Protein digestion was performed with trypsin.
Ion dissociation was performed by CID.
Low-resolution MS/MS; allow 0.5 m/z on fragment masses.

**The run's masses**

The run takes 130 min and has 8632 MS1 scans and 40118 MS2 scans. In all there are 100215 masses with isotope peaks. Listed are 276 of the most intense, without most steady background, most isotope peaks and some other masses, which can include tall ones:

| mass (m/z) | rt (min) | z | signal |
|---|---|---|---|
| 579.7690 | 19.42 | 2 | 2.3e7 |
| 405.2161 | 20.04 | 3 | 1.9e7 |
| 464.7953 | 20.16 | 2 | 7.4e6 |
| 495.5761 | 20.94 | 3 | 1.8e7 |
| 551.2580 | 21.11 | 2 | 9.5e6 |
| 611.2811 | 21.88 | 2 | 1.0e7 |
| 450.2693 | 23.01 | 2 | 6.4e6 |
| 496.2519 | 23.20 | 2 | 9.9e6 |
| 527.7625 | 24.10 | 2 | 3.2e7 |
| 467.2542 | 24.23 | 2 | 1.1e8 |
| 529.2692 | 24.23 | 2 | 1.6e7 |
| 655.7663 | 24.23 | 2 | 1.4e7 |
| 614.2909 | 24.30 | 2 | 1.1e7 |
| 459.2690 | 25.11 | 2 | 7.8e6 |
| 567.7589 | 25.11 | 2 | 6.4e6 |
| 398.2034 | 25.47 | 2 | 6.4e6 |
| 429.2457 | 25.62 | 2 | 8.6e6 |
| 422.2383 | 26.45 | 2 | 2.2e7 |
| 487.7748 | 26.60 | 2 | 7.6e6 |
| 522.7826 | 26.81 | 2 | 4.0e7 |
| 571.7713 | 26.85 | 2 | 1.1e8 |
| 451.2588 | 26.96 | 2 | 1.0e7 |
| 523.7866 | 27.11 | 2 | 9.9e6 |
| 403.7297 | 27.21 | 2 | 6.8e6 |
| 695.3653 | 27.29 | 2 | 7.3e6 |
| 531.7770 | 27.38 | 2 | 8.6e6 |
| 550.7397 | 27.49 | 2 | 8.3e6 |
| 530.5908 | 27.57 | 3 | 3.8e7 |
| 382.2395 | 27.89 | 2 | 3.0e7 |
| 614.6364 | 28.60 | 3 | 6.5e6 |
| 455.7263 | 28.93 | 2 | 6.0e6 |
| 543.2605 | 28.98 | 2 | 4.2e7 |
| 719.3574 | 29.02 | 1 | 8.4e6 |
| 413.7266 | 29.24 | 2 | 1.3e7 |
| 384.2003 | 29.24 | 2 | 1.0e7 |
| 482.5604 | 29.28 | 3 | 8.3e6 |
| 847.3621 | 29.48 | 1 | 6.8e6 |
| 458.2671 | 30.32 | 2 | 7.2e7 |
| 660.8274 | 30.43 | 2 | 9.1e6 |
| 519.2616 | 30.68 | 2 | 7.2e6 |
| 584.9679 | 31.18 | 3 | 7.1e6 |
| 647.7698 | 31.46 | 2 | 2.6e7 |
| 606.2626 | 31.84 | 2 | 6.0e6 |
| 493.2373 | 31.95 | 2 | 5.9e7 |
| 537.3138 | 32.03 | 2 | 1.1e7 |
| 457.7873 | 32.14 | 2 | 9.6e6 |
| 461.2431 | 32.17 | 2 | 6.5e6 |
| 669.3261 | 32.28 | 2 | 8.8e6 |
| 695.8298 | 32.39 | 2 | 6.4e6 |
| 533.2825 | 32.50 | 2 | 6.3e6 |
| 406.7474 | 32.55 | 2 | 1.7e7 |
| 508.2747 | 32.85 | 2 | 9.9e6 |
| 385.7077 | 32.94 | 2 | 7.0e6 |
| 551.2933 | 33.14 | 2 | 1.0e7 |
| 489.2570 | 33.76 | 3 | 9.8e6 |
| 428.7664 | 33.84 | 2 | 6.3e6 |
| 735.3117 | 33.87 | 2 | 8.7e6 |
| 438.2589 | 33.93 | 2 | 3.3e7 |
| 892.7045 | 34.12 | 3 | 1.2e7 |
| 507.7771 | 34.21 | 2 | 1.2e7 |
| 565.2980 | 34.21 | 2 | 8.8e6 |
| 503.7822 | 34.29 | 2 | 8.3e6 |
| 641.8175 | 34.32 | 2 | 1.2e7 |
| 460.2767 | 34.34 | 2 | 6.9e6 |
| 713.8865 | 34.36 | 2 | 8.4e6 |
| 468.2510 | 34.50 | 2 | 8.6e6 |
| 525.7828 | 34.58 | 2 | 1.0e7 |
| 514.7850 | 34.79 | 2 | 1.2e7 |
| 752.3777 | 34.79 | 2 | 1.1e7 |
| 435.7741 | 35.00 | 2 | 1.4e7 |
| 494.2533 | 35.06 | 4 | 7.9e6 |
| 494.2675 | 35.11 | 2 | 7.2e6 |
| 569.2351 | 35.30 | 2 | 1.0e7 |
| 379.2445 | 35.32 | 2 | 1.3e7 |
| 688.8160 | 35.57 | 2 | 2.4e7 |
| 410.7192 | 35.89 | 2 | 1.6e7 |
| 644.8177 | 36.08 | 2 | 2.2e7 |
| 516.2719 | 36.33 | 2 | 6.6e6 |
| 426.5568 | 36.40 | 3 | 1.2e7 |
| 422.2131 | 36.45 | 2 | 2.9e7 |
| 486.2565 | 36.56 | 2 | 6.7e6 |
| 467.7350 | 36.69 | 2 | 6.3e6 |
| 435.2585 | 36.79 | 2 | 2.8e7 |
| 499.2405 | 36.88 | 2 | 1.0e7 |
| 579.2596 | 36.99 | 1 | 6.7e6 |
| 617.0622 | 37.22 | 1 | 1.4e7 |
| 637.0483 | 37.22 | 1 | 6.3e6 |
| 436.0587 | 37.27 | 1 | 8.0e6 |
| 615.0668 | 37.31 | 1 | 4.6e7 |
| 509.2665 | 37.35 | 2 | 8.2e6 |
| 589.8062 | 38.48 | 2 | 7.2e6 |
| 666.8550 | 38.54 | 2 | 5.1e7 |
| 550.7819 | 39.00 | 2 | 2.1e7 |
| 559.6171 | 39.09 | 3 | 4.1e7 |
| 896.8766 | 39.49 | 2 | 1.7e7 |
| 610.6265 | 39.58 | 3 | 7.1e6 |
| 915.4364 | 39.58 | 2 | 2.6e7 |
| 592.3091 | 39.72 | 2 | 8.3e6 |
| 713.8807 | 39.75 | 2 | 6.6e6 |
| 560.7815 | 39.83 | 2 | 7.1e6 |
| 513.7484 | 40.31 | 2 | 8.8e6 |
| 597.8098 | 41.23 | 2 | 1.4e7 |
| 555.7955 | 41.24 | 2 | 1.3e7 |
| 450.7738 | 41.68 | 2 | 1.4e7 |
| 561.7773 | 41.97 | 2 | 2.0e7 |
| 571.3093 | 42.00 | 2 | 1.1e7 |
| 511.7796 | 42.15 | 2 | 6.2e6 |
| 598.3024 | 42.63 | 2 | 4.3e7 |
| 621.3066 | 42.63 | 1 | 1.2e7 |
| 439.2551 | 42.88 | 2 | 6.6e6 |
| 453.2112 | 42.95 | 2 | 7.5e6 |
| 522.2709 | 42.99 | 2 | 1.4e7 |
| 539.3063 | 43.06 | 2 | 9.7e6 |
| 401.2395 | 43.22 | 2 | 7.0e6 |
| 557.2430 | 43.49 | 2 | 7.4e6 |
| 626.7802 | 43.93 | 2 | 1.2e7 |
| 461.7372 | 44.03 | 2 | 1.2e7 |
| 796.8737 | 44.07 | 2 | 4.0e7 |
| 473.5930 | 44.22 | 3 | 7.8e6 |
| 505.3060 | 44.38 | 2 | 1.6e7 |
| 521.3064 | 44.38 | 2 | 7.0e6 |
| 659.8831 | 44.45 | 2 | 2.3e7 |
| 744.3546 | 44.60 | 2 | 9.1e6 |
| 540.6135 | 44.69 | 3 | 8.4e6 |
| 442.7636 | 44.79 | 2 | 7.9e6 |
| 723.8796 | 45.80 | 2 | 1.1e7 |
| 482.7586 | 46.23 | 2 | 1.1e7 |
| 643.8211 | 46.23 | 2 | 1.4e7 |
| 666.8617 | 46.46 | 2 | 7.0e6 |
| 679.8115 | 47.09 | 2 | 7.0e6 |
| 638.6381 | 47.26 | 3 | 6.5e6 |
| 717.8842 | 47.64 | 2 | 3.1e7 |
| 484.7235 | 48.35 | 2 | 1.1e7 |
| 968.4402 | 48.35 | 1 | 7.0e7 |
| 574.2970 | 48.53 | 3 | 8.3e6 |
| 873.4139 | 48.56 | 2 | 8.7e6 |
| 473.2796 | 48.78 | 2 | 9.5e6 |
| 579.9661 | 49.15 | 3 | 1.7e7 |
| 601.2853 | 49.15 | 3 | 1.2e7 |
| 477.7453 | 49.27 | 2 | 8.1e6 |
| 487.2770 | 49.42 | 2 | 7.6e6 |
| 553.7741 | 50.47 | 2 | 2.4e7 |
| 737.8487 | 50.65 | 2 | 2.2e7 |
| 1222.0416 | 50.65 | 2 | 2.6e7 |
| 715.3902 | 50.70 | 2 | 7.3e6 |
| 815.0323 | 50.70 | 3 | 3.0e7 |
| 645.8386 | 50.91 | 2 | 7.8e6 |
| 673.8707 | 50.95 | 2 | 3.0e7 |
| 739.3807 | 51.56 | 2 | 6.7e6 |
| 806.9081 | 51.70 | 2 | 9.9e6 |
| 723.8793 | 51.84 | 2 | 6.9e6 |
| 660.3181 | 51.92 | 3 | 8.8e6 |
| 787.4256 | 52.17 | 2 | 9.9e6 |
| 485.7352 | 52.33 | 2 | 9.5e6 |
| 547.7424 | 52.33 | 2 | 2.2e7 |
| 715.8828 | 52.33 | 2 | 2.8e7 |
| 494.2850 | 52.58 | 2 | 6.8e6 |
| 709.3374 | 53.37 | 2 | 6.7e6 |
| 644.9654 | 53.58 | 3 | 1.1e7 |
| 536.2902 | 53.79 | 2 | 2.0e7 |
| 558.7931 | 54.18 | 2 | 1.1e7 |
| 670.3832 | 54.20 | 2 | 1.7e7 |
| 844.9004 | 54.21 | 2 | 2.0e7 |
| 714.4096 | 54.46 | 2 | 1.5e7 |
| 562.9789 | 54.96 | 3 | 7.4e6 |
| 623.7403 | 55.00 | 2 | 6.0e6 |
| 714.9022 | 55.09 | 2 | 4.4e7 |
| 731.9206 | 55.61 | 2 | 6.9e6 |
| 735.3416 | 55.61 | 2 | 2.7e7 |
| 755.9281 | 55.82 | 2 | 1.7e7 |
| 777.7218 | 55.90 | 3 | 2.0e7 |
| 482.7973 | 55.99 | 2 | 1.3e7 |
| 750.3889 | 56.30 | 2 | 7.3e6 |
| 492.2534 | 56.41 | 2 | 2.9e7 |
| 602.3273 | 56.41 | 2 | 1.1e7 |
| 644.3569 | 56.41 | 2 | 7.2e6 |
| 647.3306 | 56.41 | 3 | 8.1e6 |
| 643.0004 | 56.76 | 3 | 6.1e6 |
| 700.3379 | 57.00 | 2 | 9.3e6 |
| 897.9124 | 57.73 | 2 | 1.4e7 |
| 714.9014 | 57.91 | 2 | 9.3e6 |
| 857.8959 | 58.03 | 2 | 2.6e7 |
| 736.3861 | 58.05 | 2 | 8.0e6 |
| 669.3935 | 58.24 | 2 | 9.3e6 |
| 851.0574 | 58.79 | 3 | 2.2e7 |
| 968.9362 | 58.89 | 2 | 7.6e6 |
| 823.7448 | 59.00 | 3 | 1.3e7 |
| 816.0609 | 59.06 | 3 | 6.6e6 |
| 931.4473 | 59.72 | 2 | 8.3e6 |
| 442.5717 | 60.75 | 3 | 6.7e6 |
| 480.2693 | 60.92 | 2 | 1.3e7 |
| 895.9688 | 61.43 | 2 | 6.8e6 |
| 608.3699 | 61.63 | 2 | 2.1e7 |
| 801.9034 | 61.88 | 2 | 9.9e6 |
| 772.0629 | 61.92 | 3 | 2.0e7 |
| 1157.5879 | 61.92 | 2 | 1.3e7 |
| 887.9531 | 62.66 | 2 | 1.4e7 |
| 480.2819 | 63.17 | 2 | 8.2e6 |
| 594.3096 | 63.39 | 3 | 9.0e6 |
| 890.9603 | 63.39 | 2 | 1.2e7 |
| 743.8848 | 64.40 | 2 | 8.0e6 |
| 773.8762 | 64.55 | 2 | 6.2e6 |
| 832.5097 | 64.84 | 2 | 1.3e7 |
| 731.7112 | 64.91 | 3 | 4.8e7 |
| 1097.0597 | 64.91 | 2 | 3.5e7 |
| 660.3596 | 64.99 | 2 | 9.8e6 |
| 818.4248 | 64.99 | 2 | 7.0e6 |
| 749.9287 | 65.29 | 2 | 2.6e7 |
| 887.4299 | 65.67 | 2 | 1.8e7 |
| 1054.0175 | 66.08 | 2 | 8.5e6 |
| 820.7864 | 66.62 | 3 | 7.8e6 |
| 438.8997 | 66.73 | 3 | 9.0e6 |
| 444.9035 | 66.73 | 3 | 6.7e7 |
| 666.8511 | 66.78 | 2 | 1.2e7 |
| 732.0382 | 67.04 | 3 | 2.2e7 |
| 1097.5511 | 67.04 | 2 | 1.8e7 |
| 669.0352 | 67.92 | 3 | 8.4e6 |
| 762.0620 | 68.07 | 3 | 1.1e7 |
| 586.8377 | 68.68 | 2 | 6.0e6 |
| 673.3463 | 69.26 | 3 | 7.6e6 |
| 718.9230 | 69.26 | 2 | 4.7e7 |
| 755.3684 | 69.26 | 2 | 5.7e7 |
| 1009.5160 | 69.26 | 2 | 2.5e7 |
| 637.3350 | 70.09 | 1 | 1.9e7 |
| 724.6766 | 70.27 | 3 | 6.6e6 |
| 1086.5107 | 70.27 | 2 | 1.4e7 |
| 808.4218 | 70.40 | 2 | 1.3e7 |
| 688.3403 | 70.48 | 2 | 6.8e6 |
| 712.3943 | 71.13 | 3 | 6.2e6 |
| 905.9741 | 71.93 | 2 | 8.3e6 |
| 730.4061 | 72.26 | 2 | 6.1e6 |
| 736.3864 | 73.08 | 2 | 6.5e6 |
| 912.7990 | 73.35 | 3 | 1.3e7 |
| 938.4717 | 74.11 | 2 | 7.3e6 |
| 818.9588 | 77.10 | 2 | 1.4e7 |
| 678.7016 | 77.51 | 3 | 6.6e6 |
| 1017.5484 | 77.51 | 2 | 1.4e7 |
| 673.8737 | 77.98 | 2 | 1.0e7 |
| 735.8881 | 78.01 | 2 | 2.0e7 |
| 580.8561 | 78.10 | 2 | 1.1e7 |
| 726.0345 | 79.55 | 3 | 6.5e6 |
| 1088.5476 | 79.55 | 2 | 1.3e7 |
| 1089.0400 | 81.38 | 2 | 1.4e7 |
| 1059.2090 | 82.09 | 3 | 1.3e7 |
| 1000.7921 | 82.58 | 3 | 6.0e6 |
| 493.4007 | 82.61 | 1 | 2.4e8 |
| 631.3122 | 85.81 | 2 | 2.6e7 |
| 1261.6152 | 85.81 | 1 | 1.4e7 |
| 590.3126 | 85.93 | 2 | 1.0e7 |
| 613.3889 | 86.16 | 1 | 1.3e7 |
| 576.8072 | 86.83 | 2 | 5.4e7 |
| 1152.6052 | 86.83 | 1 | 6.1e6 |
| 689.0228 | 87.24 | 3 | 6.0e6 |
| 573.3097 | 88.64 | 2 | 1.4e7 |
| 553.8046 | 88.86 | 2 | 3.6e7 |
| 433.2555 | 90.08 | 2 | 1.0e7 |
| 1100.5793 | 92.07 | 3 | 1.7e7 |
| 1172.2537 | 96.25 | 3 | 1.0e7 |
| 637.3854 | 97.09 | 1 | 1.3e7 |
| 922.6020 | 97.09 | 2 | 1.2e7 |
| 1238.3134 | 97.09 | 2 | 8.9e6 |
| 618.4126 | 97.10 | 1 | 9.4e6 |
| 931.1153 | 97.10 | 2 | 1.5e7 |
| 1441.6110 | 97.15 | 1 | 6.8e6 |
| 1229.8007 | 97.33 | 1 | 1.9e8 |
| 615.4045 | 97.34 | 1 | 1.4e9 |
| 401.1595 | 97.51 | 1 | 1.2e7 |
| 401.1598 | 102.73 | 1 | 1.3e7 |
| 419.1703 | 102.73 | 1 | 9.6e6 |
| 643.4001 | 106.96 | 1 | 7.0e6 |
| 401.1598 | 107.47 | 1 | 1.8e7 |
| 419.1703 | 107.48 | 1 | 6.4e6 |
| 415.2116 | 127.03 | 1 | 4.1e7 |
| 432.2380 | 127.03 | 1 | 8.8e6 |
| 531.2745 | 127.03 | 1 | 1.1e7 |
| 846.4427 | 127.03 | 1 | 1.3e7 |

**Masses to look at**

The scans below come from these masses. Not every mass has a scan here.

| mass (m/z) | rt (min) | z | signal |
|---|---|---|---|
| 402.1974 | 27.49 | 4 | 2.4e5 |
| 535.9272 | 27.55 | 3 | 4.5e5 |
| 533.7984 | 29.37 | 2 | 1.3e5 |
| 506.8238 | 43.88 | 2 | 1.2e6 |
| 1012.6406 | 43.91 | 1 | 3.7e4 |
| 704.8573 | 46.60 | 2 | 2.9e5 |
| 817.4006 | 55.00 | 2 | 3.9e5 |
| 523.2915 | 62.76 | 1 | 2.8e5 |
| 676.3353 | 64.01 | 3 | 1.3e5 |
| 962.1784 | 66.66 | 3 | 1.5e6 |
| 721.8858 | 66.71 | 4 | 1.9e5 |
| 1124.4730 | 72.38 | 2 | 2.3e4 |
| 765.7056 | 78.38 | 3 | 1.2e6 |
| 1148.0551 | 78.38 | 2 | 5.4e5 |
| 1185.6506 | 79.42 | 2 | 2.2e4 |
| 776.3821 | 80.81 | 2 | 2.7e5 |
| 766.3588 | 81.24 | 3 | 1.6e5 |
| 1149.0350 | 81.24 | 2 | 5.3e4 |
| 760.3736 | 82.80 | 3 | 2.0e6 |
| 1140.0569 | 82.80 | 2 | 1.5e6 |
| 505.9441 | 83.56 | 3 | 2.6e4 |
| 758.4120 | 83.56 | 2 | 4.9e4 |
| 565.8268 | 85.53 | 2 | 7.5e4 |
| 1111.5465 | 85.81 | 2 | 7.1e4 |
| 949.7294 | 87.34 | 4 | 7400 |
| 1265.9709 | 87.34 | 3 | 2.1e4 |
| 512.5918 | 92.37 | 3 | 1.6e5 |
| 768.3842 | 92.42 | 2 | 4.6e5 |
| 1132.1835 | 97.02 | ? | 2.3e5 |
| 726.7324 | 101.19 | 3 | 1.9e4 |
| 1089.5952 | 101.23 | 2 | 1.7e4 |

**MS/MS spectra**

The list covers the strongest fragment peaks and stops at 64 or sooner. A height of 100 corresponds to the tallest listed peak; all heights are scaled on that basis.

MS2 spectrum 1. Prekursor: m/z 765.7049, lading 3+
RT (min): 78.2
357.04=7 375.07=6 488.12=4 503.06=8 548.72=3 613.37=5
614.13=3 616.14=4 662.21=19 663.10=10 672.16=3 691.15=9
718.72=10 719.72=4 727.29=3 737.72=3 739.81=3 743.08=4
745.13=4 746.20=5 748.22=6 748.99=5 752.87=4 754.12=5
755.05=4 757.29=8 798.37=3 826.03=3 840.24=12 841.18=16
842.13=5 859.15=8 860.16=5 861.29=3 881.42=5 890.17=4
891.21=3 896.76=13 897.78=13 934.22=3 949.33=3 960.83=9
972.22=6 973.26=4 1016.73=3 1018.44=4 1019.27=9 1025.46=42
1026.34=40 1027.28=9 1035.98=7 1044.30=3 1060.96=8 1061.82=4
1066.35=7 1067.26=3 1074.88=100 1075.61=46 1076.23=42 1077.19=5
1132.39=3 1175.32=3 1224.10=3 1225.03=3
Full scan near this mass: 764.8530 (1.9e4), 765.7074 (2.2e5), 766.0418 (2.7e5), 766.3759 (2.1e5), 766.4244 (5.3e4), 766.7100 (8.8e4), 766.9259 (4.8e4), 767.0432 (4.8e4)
Proposed sequence: LPM(+15.99)FGC(+57.02)TDASQVLNELQEVK
Probability correct: 90%
Next best: -
Assigned peaks: 1074.88 -> b19++; 1025.46 -> b18++; 662.21 -> b12++; 841.18 -> y7-H2O; 896.76 -> b16++; 840.24 -> b15++; 718.72 -> b13++; 859.15 -> y7; 503.06 -> y4; 357.04 -> y3-H2O; 375.07 -> y3; 842.13 -> y7-H2O 13C; 860.16 -> y7 13C; 745.13 -> y6; 616.14 -> y5; 727.29 -> y6-H2O; 548.72 -> b10++

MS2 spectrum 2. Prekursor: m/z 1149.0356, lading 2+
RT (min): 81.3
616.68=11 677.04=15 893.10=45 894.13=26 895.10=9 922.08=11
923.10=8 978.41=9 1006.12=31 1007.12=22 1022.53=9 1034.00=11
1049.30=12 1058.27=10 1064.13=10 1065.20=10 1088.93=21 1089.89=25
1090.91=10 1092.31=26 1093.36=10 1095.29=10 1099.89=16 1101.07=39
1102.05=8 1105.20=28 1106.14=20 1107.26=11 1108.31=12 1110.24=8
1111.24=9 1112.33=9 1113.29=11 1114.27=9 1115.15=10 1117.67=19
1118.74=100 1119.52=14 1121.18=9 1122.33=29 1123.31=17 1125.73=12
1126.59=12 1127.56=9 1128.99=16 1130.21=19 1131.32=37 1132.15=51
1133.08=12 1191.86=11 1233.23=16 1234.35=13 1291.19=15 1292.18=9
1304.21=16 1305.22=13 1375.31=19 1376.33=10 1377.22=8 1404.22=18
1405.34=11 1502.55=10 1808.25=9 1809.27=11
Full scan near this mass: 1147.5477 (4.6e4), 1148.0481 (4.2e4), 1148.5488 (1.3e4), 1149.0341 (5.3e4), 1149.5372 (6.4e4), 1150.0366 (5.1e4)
Proposed sequence: LPMFGC(+57.02)TDATQVLAEVQEC(+57.02)K
Probability correct: 90%
Next best: -
Assigned peaks: 978.41 -> y17++

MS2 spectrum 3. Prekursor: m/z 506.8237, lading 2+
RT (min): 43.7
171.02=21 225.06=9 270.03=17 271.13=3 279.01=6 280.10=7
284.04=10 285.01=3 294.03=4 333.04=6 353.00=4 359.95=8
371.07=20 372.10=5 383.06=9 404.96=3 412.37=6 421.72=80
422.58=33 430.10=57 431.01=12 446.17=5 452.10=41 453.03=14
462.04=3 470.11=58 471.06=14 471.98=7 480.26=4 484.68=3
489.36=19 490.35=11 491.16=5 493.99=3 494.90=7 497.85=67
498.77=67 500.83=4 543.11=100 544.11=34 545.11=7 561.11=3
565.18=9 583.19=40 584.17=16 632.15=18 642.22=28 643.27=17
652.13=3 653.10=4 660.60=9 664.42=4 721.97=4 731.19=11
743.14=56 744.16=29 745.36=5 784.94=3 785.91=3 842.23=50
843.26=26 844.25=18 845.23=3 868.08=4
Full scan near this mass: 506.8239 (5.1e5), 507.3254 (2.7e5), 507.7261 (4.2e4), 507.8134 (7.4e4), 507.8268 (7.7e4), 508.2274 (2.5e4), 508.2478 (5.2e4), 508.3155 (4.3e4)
Proposed sequence: AVVTVIPSVK
Probability correct: 99%
Next best: -
Assigned peaks: 543.11 -> y5; 421.72 -> y8++; 497.85 -> precursor-H2O++; 470.11 -> b5; 430.10 -> y4; 743.14 -> y7; 842.23 -> y8; 452.10 -> b5-H2O; 583.19 -> b6; 544.11 -> y5 13C; 744.16 -> y7 13C; 642.22 -> y6; 843.26 -> y8 13C; 171.02 -> b2; 371.07 -> b4; 270.03 -> b3; 584.17 -> b6 13C; 471.06 -> b5 13C; 453.03 -> b5-H2O 13C; 431.01 -> y4 13C; 565.18 -> b6-H2O; 333.04 -> y3; 353.00 -> b4-H2O

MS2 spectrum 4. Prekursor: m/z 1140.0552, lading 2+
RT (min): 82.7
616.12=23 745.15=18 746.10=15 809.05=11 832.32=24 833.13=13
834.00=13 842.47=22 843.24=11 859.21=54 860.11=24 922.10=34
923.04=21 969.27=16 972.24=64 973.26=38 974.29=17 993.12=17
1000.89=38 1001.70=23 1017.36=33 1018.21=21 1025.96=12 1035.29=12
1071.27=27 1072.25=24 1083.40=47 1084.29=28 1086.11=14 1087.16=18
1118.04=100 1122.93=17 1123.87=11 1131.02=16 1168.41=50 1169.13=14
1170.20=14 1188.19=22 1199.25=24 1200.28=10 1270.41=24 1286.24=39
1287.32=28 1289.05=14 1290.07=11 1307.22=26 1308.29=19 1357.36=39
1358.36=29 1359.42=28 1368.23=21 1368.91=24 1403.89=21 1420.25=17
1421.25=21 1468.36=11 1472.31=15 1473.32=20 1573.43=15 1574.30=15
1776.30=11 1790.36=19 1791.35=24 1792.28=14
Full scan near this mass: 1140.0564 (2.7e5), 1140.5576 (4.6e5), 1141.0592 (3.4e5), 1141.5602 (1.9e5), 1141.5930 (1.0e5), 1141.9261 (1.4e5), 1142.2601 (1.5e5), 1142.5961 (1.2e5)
Against scan 1, the neutral mass is about 16.00 Da lighter. Shared peaks include scan 1's y5, y6 and y7.
Proposed sequence: LPMFGC(+57.02)TDASQVLNELQEVK
Probability correct: 99%
Next best: -
Assigned peaks: 972.24 -> y8; 859.21 -> y7; 1083.40 -> y19++; 1357.36 -> y12; 1286.24 -> y11; 973.26 -> y8 13C; 922.10 -> b8; 1358.36 -> y12 13C; 1287.32 -> y11 13C; 1071.27 -> y9; 1307.22 -> b12; 860.11 -> y7 13C; 1199.25 -> y10; 616.12 -> y5; 923.04 -> b8 13C; 1308.29 -> b12 13C; 745.15 -> y6; 993.12 -> b9; 1420.25 -> b13; 969.27 -> y17++; 1131.02 -> precursor-H2O++; 1472.31 -> y13; 1573.43 -> y14; 1574.30 -> y14 13C; 1200.28 -> y10 13C

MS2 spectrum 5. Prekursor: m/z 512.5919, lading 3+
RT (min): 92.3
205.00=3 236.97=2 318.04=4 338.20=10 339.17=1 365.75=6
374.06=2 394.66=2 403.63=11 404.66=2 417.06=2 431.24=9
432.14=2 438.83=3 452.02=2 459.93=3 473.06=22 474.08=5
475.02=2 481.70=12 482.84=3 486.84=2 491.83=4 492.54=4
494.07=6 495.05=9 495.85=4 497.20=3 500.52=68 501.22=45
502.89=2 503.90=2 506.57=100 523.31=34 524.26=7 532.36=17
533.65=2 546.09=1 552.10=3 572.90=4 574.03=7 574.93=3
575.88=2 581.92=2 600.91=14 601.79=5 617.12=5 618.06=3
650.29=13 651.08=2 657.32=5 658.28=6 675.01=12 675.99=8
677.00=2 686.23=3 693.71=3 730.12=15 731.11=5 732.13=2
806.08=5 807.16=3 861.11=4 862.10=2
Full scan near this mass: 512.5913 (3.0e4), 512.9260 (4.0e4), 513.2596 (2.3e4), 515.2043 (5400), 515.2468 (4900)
Proposed sequence: FGIVEALMTTVHSM
Probability correct: 99%
Next best: -
Assigned peaks: 506.57 -> precursor-H2O+++; 523.31 -> b10-H2O++; 473.06 -> y4; 532.36 -> b10++; 730.12 -> b7; 600.91 -> y11-H2O++; 650.29 -> b12++; 675.01 -> y6; 481.70 -> b9++; 403.63 -> y7++; 338.20 -> y6++; 431.24 -> b8++; 574.03 -> y5; 806.08 -> y7; 617.12 -> b6; 731.11 -> b7 13C; 474.08 -> y4 13C; 318.04 -> b3; 861.11 -> b8; 693.71 -> b13++; 574.93 -> y5 13C; 205.00 -> b2; 807.16 -> y7 13C; 862.10 -> b8 13C; 374.06 -> y3; 417.06 -> b4

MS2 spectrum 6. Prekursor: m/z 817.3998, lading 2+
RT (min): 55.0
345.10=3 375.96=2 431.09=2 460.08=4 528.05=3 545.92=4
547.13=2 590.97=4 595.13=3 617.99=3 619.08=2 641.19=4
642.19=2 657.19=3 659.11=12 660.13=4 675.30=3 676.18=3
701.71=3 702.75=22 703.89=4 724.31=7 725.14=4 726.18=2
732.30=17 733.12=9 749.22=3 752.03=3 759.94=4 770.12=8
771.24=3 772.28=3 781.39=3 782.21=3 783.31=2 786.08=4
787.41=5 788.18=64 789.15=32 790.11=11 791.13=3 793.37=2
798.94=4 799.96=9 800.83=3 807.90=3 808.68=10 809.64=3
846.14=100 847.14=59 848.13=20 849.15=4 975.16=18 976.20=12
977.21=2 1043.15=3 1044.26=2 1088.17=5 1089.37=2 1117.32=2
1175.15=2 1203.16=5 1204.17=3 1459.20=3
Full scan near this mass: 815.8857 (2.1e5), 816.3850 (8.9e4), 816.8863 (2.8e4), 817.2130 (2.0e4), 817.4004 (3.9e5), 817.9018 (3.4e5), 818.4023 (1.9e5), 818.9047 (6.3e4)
Proposed sequence: AVLM(+15.99)DLEPGTMDAVR
Probability correct: 99%
Next best: -
Assigned peaks: 846.14 -> y8; 788.18 -> b7; 847.14 -> y8 13C; 789.15 -> b7 13C; 975.16 -> y9; 732.30 -> y13++; 659.11 -> b6; 976.20 -> y9 13C; 770.12 -> b7-H2O; 1088.17 -> y10; 460.08 -> y4; 590.97 -> y5; 641.19 -> b6-H2O; 545.92 -> b5; 660.13 -> b6 13C; 749.22 -> y7; 345.10 -> y3; 1043.15 -> b10; 771.24 -> b7-H2O 13C; 528.05 -> b5-H2O; 431.09 -> b4; 1089.37 -> y10 13C; 642.19 -> b6-H2O 13C; 1044.26 -> b10 13C

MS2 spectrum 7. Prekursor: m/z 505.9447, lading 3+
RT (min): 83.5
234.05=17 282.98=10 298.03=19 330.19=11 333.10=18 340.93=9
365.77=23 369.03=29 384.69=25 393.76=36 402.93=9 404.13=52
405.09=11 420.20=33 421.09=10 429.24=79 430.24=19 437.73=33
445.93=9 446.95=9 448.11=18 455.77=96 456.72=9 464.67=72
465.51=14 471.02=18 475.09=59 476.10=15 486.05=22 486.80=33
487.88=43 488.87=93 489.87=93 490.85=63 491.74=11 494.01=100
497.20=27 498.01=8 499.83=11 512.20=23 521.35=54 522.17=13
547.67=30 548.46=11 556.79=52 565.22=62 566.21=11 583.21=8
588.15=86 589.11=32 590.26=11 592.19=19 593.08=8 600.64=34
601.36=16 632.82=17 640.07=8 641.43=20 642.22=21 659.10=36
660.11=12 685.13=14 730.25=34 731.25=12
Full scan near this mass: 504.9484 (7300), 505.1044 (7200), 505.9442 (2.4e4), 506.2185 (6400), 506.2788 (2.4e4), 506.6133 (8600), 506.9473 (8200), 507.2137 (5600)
Proposed sequence: EWASALQAAIAAVSK
Probability correct: 99%
Next best: -
Assigned peaks: 588.15 -> y6; 429.24 -> b8++; 464.67 -> b9++; 565.22 -> y12++; 475.09 -> y5; 521.35 -> b10++; 404.13 -> y4; 556.79 -> b11++; 659.10 -> y7; 393.76 -> b7++; 600.64 -> y13++; 730.25 -> y8; 420.20 -> b8-H2O++; 589.11 -> y6 13C; 369.03 -> b3-H2O; 365.77 -> y8++; 486.05 -> y10++; 642.22 -> y7-NH3 or b13++; 333.10 -> y3; 234.05 -> y2; 476.10 -> y5 13C; 660.11 -> y7 13C; 731.25 -> y8 13C; 405.09 -> y4 13C; 330.19 -> y7++

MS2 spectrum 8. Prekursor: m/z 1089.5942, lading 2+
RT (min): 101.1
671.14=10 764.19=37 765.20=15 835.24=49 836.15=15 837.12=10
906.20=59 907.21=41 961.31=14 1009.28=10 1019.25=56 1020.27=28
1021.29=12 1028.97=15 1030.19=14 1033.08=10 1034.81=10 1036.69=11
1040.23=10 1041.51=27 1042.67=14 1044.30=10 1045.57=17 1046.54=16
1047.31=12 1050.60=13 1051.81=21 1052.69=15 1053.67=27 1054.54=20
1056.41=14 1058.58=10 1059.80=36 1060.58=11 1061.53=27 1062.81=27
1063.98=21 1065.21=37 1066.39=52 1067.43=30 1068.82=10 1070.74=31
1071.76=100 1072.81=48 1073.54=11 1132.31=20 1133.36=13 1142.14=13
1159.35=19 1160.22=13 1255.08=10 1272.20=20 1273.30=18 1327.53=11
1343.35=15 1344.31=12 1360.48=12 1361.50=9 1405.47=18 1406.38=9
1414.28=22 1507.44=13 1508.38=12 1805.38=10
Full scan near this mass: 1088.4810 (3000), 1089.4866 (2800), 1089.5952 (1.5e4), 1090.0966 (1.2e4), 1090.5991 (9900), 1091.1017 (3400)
Proposed sequence: VDQNTLFDLILAANYLNIK
Probability correct: 99%
Next best: -
Assigned peaks: 906.20 -> y8; 1019.25 -> y9; 835.24 -> y7; 907.21 -> y8 13C; 764.19 -> y6; 1020.27 -> y9 13C; 1414.28 -> b13; 1132.31 -> y10; 1272.20 -> b11; 1159.35 -> b10; 1273.30 -> b11 13C; 765.20 -> y6 13C; 836.15 -> y7 13C; 1343.35 -> b12; 1160.22 -> b10 13C; 1133.36 -> y10 13C; 1507.44 -> y13; 1344.31 -> b12 13C; 1508.38 -> y13 13C; 1360.48 -> y12; 671.14 -> b6; 1361.50 -> y12 13C

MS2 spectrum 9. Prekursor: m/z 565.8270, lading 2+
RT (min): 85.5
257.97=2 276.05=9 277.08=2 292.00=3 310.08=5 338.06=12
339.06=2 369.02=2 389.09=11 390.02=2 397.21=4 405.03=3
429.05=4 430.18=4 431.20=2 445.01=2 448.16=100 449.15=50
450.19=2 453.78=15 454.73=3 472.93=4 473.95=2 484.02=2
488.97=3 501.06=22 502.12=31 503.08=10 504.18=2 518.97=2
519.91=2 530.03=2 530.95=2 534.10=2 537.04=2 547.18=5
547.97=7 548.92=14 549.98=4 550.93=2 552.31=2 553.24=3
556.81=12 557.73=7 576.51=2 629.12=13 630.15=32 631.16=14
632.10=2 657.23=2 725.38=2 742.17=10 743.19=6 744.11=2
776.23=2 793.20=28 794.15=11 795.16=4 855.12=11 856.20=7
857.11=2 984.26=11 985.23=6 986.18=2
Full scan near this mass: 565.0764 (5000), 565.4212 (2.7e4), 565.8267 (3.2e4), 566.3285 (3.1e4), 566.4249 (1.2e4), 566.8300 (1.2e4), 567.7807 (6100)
Proposed sequence: (-17.03)-QLIYELLQK
Probability correct: 75%
Next best: anything else 25%
Assigned peaks: 630.15 -> y5; 793.20 -> y6; 501.06 -> b4 or y4; 453.78 -> y7++; 631.16 -> y5 13C; 338.06 -> b3; 556.81 -> precursor-H2O++; 794.15 -> y6 13C; 984.26 -> b8; 743.19 -> b6; 985.23 -> b8 13C; 310.08 -> a3; 397.21 -> y6++; 744.11 -> b6 13C; 257.97 -> y2-NH3

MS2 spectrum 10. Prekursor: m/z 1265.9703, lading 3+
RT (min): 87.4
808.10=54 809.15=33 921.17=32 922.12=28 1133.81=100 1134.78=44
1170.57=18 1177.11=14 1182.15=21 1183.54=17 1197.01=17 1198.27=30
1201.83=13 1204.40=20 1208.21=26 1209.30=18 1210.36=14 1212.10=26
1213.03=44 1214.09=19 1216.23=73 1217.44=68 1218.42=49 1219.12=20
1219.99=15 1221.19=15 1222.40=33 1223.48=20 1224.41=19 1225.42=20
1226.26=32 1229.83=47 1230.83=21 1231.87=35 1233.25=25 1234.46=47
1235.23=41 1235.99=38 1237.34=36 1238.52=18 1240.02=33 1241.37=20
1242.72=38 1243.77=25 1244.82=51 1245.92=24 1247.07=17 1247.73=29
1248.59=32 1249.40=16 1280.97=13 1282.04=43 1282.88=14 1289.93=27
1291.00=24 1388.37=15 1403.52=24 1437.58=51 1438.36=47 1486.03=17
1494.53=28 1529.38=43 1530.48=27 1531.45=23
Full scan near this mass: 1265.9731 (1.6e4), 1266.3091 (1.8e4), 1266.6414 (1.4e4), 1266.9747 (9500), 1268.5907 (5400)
Proposed sequence: SAPQLIDAHAPELSVPGFADTGSMWPVVLPTYGGASR isolated at M+1
Probability correct: 85%
Next best: anything else 15%
Assigned peaks: 1133.81 -> y22++; 1216.23 -> y12; 808.10 -> y8; 1437.58 -> b28++; 1213.03 -> y35+++; 1529.38 -> b15; 809.15 -> y8 13C; 1226.26 -> y24++; 921.17 -> y9; 1198.27 -> y12-H2O; 1289.93 -> b25++; 1530.48 -> b15 13C; 1197.01 -> b24++; 1388.37 -> b27++; 1280.97 -> b25-H2O++

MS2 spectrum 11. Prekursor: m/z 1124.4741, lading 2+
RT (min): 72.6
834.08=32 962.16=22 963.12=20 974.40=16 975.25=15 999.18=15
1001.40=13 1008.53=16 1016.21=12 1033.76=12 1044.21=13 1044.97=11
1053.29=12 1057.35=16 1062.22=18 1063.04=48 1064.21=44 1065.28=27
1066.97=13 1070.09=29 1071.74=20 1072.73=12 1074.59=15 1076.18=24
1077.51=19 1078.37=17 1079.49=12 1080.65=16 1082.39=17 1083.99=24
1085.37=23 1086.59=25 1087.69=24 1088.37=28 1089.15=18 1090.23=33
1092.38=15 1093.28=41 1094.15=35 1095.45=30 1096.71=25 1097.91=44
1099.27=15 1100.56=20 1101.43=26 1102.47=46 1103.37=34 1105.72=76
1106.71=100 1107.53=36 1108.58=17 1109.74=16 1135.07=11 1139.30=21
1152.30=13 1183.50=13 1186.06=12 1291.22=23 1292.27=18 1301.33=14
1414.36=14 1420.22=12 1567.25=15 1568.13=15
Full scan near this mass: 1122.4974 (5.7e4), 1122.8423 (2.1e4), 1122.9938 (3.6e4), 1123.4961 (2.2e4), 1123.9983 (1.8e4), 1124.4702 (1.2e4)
Proposed sequence: TDVMSM(+15.99)FEDLTQDDQDSVR
Probability correct: 30%
Next best: TDVM(+15.99)SMFEDLTQDDQDSVR 15%; anything else 55%
Assigned peaks (best match): 1063.04 -> y9; 834.08 -> y7; 1291.22 -> y11; 962.16 -> y8; 1292.27 -> y11 13C; 1568.13 -> y13 13C; 1567.25 -> y13; 1414.36 -> b12; 1016.21 -> y17++; 1420.22 -> y12

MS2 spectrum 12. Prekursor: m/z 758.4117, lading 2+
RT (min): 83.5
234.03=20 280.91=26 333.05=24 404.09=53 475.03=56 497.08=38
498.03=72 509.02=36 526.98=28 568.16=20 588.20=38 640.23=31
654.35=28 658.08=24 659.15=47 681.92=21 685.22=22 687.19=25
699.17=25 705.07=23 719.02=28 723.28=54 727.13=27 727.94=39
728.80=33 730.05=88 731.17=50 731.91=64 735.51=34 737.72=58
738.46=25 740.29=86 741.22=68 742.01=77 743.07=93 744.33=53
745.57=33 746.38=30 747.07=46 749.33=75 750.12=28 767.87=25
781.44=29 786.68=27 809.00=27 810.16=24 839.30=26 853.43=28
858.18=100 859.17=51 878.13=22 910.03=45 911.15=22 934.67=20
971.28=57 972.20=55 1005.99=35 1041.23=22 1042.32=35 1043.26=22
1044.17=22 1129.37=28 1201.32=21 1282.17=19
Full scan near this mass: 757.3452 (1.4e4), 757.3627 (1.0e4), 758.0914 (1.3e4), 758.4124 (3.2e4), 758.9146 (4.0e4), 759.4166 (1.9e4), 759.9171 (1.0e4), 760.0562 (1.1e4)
Same neutral mass as scan 7, in a different charge state and at about the same time. Recurring here: scan 7's y2, y3, y4, y5, y6, y7 and y8.
Proposed sequence: EWASALQAAIAAVSK
Probability correct: 99%
Next best: -
Assigned peaks: 858.18 -> y9; 730.05 -> y8; 749.33 -> precursor-H2O++; 971.28 -> y10; 475.03 -> y5; 404.09 -> y4; 859.17 -> y9 13C; 731.17 -> y8 13C; 659.15 -> y7; 588.20 -> y6; 1042.32 -> y11; 1129.37 -> y12; 526.98 -> b5-H2O; 839.30 -> b8-H2O; 333.05 -> y3; 658.08 -> b6; 1041.23 -> b10; 1043.26 -> y11 13C; 234.03 -> y2

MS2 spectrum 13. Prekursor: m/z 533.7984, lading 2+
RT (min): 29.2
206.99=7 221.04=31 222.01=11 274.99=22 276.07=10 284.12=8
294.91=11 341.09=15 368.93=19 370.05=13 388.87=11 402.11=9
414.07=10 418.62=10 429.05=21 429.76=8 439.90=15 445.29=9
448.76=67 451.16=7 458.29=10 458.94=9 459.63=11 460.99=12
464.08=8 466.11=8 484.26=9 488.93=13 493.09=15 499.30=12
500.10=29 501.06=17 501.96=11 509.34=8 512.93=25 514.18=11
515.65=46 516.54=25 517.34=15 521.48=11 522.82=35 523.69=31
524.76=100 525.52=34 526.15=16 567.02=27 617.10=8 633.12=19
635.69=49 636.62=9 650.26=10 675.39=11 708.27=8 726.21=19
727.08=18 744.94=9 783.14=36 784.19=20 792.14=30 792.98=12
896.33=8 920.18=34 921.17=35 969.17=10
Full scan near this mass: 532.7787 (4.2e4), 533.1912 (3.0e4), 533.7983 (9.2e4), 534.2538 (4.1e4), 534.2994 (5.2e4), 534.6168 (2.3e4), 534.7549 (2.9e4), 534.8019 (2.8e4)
Proposed sequence: GILGPEPQKQ
Probability correct: 98%
Next best: -
Assigned peaks: 524.76 -> precursor-H2O++; 448.76 -> y8++; 783.14 -> y7; 920.18 -> b9; 792.14 -> b8; 500.10 -> y4; 567.02 -> b6; 274.99 -> y2; 784.19 -> y7 13C; 726.21 -> y6; 341.09 -> b4; 792.98 -> b8 13C; 896.33 -> y8; 284.12 -> b3

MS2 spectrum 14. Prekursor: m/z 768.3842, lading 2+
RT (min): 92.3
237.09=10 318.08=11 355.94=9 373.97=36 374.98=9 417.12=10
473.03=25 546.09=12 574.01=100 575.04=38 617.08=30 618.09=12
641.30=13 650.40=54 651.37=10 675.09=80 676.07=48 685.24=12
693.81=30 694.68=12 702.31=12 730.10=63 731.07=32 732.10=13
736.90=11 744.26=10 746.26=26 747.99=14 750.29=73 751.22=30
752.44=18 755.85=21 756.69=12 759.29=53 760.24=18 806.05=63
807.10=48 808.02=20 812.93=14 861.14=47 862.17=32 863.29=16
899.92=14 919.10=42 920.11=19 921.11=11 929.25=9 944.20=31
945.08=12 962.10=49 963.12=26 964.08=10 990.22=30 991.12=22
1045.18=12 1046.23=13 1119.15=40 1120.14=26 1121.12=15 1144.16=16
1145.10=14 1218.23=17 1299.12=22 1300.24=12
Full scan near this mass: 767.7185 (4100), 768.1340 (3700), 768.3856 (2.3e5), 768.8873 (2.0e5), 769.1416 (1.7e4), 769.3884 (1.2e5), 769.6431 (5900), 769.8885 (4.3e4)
The same neutral mass as scan 5, in a different charge state and at about the same time. Recurring here: that scan's b7, b8, b13++, y3, y4, y5, y6 and y7.
Proposed sequence: FGIVEALMTTVHSM
Probability correct: 99%
Next best: -
Assigned peaks: 574.01 -> y5; 675.09 -> y6; 806.05 -> y7; 730.10 -> b7; 759.29 -> precursor-H2O++; 962.10 -> b9; 861.14 -> b8; 919.10 -> y8; 1119.15 -> y10; 575.04 -> y5 13C; 373.97 -> y3; 731.07 -> b7 13C; 862.17 -> b8 13C; 944.20 -> b9-H2O; 693.81 -> b13++; 990.22 -> y9; 617.08 -> b6; 963.12 -> b9 13C; 1120.14 -> y10 13C; 473.03 -> y4; 991.12 -> y9 13C; 920.11 -> y8 13C; 1218.23 -> y11; 945.08 -> b9-H2O 13C; 546.09 -> b5; 1045.18 -> b10-H2O; 618.09 -> b6 13C; 417.12 -> b4; 355.94 -> y3-H2O; 374.98 -> y3 13C

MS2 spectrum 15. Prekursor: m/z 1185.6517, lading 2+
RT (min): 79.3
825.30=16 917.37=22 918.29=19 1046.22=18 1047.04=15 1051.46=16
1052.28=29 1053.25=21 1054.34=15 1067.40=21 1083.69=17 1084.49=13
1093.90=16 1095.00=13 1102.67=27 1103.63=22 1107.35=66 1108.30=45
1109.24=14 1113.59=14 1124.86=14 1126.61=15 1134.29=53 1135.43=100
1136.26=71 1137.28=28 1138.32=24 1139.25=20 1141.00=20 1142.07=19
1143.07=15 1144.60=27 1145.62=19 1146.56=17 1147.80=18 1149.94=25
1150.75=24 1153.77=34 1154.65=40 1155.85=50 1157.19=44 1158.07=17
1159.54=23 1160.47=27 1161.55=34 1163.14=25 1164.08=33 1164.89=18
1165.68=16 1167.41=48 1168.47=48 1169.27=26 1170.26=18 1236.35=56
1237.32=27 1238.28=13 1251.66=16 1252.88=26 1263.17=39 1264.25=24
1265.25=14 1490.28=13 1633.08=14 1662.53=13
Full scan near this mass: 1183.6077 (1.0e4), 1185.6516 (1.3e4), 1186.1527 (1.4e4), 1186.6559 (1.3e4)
Proposed sequence: unknown

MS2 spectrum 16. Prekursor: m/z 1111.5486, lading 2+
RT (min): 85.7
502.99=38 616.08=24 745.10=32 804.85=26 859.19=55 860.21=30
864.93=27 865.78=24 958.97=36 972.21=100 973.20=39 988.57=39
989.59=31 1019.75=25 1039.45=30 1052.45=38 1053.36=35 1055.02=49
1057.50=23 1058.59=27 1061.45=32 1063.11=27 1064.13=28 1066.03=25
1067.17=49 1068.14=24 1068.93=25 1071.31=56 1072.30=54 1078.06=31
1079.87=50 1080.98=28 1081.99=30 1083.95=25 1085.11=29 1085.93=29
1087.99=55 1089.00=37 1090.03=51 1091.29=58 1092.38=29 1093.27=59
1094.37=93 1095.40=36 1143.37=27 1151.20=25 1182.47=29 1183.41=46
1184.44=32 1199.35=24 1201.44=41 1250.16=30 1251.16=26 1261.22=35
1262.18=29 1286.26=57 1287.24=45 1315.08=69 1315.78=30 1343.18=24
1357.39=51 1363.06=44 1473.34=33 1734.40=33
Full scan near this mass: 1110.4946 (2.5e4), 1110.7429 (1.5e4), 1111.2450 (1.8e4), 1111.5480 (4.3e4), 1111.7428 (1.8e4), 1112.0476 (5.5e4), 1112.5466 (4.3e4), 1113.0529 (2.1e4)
Against scan 4, the neutral mass is about 57.01 Da lighter. Shared peaks include scan 4's y5, y6, y7, y8, y9, y10, y11 and y12. Shifted by that mass, divided by the ion's charge: scan 4's b8 to 864.93, b12 to 1250.16, y19++ to 1055.02.
Proposed sequence: LPMFGCTDASQVLNELQEVK
Probability correct: 99%
Next best: -
Assigned peaks: 972.21 -> y8; 1286.26 -> y11; 1071.31 -> y9; 859.19 -> y7; 1357.39 -> y12; 1055.02 -> y19++; 1287.24 -> y11 13C; 973.20 -> y8 13C; 502.99 -> y4; 745.10 -> y6; 860.21 -> y7 13C; 1250.16 -> b12; 864.93 -> b8; 1251.16 -> b12 13C; 1151.20 -> b11; 1199.35 -> y10; 616.08 -> y5

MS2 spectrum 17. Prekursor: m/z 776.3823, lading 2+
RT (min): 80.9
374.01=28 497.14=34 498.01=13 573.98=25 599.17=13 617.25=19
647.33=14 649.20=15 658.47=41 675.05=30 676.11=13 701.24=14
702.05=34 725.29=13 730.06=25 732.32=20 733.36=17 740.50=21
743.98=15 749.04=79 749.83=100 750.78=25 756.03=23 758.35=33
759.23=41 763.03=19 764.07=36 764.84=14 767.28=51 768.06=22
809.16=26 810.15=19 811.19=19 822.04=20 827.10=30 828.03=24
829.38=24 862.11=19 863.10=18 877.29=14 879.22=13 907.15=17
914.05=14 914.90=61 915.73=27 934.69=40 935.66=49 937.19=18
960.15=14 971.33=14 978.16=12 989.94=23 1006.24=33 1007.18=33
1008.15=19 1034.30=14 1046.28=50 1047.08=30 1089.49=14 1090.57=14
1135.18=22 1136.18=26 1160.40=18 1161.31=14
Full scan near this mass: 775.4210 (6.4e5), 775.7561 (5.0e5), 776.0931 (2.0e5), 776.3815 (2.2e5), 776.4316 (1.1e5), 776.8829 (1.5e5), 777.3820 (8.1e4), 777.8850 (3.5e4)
Against scan 5, the neutral mass is about 16.00 Da heavier. Recurring here: scan 5's b6, b7, y3, y5 and y6. Moved by the same mass: scan 5's b8 to 877.29, y7 to 822.04.
Proposed sequence: FGIVEALM(+15.99)TTVHSM
Probability correct: 99%
Next best: -
Assigned peaks: 767.28 -> precursor-H2O++; 1006.24 -> y9; 675.05 -> y6; 374.01 -> y3; 573.98 -> y5; 730.06 -> b7; 1135.18 -> y10; 822.04 -> y7; 617.25 -> b6; 1160.40 -> b11-H2O; 1161.31 -> b11-H2O 13C; 877.29 -> b8; 676.11 -> y6 13C; 599.17 -> b6-H2O; 978.16 -> b9

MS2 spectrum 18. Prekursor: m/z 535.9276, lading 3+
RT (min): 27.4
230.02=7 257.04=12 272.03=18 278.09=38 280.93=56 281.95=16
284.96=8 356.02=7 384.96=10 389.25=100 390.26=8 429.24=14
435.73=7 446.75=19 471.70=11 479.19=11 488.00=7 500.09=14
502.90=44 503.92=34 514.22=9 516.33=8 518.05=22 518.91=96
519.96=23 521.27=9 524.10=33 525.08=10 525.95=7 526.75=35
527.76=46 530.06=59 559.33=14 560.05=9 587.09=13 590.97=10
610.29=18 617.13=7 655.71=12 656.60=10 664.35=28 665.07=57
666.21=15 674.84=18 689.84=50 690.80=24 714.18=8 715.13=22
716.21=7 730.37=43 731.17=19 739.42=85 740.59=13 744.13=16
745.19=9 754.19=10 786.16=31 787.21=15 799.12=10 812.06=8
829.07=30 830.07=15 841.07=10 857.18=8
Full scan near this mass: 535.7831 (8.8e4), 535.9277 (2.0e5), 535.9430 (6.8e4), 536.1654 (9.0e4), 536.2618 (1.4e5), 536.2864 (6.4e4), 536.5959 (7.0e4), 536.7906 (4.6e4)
Proposed sequence: KEETPEDLKEEMK
Probability correct: 99%
Next best: -
Assigned peaks: 389.25 -> y6++; 739.42 -> y12++; 530.06 -> precursor-H2O+++; 665.07 -> b11++; 730.37 -> b12++; 278.09 -> y2; 664.35 -> y5; 446.75 -> y7++; 610.29 -> y10++; 674.84 -> y11++; 471.70 -> b8++; 560.05 -> y9++; 714.18 -> b6; 488.00 -> b4; 230.02 -> a2

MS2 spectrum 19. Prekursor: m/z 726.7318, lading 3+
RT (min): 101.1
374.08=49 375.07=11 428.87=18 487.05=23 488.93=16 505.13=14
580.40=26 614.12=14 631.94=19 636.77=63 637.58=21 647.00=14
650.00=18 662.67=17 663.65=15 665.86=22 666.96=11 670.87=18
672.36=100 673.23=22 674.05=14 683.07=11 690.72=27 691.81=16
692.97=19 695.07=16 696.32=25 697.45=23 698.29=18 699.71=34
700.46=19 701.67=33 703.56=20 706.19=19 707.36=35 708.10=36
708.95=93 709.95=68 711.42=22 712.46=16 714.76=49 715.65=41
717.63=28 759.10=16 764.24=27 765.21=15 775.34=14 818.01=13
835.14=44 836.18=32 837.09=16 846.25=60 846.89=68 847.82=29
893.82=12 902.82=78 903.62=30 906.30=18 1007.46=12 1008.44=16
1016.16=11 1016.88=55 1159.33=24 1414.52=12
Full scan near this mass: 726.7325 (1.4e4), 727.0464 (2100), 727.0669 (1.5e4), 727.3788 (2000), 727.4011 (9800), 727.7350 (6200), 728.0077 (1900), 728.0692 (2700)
Same neutral mass as scan 8, at another charge and at about the same time. Recurring here: that scan's b10, b13, y6, y7 and y8.
Proposed sequence: VDQNTLFDLILAANYLNIK
Probability correct: 90%
Next best: -
Assigned peaks: 672.36 -> b12++; 902.82 -> b16++; 846.89 -> b15++; 636.77 -> b11++; 1016.88 -> b18++; 374.08 -> y3; 835.14 -> y7; 708.10 -> b13++; 764.24 -> y6; 580.40 -> b10++; 1159.33 -> b10; 487.05 -> y4; 650.00 -> y5; 906.30 -> y8; 765.21 -> y6 13C; 1007.46 -> b18-H2O++; 1414.52 -> b13; 893.82 -> b16-H2O++; 375.07 -> y3 13C

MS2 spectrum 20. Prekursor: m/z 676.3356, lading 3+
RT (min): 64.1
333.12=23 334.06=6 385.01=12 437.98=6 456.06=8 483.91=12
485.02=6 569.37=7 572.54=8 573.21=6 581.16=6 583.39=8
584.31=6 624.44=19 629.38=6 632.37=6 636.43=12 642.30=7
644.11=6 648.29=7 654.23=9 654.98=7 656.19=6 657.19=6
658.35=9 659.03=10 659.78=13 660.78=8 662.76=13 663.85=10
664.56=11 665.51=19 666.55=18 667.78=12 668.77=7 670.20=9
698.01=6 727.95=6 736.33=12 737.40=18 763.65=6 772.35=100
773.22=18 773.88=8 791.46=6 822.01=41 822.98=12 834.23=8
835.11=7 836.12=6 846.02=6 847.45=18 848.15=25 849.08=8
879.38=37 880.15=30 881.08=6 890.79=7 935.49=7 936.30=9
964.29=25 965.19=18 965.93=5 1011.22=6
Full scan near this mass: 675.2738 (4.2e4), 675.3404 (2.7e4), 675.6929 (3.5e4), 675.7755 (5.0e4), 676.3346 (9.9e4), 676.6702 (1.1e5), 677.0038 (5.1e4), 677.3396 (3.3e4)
Proposed sequence: VGLDVAEAQHLM(+15.99)EGLDWK
Probability correct: 90%
Next best: -
Assigned peaks: 772.35 -> y13++; 822.01 -> y14++; 879.38 -> y15++; 848.15 -> b16++; 964.29 -> y17++; 333.12 -> y2; 624.44 -> y16+++; 385.01 -> b4; 936.30 -> y16++; 670.20 -> precursor-H2O+++

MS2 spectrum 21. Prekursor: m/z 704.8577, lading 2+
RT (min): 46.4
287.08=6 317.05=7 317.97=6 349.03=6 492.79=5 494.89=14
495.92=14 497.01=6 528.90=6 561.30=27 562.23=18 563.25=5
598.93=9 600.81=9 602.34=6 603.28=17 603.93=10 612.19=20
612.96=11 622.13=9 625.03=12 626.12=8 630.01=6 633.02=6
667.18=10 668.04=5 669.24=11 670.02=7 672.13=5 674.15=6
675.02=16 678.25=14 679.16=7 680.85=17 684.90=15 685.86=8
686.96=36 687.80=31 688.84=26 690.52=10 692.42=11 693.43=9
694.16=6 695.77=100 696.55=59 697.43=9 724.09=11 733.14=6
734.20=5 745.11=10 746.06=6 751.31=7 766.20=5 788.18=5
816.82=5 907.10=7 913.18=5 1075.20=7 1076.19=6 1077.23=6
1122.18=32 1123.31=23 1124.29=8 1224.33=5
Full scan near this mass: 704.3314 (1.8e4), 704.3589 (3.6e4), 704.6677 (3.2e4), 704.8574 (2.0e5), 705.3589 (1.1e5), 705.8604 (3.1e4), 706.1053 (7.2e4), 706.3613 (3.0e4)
Proposed sequence: GQTPTSLVEFSSR
Probability correct: 60%
Next best: anything else 40%
Assigned peaks: 695.77 -> precursor-H2O++; 1122.18 -> y10; 1123.31 -> y10 13C; 612.19 -> y11++; 603.28 -> y11-H2O++; 684.90 -> b7; 625.03 -> y5; 724.09 -> y6; 667.18 -> b7-H2O or y12-H2O++; 685.86 -> b7 13C; 907.10 -> y8-NH3; 349.03 -> y3; 766.20 -> b8-H2O; 913.18 -> b9

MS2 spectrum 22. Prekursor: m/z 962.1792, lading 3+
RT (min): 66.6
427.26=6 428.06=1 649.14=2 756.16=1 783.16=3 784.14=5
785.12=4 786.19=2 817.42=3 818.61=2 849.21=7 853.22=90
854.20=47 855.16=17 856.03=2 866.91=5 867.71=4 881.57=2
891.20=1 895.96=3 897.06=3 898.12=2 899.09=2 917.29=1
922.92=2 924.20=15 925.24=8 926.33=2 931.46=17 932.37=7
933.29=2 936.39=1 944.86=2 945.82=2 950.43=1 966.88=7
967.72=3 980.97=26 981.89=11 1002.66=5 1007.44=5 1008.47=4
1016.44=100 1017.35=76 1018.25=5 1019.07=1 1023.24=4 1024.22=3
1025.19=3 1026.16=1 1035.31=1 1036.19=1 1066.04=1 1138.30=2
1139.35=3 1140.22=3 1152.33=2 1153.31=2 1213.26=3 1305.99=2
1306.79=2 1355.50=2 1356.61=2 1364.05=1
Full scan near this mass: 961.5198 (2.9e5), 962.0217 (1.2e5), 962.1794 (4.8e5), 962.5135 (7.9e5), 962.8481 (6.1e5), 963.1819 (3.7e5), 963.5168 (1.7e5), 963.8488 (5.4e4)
Proposed sequence: AAVAWEPNKPLVIEDVEVAPPQAGEVR
Probability correct: 90%
Next best: -
Assigned peaks: 1016.44 -> b19++; 853.22 -> y8; 980.97 -> b18++; 931.46 -> b17++; 924.20 -> y9; 925.24 -> y9 13C; 866.91 -> b16++; 1007.44 -> b19-H2O++; 817.42 -> b15++; 1213.26 -> b23++; 1355.50 -> b26++

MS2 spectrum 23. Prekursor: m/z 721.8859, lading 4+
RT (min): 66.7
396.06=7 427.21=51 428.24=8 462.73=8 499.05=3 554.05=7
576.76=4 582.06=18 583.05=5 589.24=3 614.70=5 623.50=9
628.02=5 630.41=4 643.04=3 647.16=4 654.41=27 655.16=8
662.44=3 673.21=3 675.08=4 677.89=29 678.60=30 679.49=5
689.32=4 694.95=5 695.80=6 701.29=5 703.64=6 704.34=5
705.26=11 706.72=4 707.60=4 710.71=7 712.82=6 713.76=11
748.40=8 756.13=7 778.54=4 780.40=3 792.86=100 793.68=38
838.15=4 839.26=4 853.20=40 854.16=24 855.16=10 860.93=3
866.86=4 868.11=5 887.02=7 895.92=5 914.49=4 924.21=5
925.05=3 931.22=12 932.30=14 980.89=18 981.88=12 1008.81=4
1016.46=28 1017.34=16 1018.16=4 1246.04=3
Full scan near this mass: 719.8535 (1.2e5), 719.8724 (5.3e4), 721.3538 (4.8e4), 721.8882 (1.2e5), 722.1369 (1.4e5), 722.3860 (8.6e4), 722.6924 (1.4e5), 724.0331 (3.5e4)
Same neutral mass as scan 22, at another charge and at about the same time. The peaks in common include scan 22's b18++, b19++ and y8.
Proposed sequence: AAVAWEPNKPLVIEDVEVAPPQAGEVR
Probability correct: 90%
Next best: -
Assigned peaks: 427.21 -> y8++; 853.20 -> y8; 1016.46 -> b19++; 854.16 -> y8 13C; 980.89 -> b18++; 748.40 -> y14++; 462.73 -> y9++

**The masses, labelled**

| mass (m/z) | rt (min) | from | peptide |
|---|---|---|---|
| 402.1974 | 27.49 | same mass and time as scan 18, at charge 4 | KEETPEDLKEEMK |
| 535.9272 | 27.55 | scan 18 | KEETPEDLKEEMK |
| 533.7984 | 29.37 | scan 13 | GILGPEPQKQ |
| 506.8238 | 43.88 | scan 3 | AVVTVIPSVK |
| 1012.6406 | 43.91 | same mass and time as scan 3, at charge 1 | AVVTVIPSVK |
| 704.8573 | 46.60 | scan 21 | GQTPTSLVEFSSR (uncertain) |
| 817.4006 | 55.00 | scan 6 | AVLM(+15.99)DLEPGTMDAVR |
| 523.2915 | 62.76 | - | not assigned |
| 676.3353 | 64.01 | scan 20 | VGLDVAEAQHLM(+15.99)EGLDWK |
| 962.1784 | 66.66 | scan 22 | AAVAWEPNKPLVIEDVEVAPPQAGEVR |
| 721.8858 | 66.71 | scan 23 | AAVAWEPNKPLVIEDVEVAPPQAGEVR |
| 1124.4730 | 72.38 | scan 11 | TDVMSM(+15.99)FEDLTQDDQDSVR (only a guess) |
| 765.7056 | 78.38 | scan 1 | LPM(+15.99)FGC(+57.02)TDASQVLNELQEVK |
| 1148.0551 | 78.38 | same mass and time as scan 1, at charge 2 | LPM(+15.99)FGC(+57.02)TDASQVLNELQEVK |
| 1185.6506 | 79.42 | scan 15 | not assigned |
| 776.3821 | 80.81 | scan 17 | FGIVEALM(+15.99)TTVHSM |
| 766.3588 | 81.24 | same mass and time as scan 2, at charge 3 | LPMFGC(+57.02)TDATQVLAEVQEC(+57.02)K |
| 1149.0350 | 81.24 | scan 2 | LPMFGC(+57.02)TDATQVLAEVQEC(+57.02)K |
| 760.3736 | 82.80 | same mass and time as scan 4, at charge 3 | LPMFGC(+57.02)TDASQVLNELQEVK |
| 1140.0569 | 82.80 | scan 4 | LPMFGC(+57.02)TDASQVLNELQEVK |
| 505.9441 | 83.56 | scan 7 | EWASALQAAIAAVSK |
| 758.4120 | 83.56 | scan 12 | EWASALQAAIAAVSK |
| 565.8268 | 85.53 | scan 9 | (-17.03)-QLIYELLQK (uncertain) |
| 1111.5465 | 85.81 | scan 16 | LPMFGCTDASQVLNELQEVK |
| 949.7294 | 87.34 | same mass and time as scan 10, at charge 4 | SAPQLIDAHAPELSVPGFADTGSMWPVVLPTYGGASR isolated at M+1 |
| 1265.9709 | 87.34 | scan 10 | SAPQLIDAHAPELSVPGFADTGSMWPVVLPTYGGASR isolated at M+1 |
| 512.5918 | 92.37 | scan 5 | FGIVEALMTTVHSM |
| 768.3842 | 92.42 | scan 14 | FGIVEALMTTVHSM |
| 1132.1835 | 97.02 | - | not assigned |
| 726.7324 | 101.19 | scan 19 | VDQNTLFDLILAANYLNIK |
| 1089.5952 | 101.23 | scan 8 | VDQNTLFDLILAANYLNIK |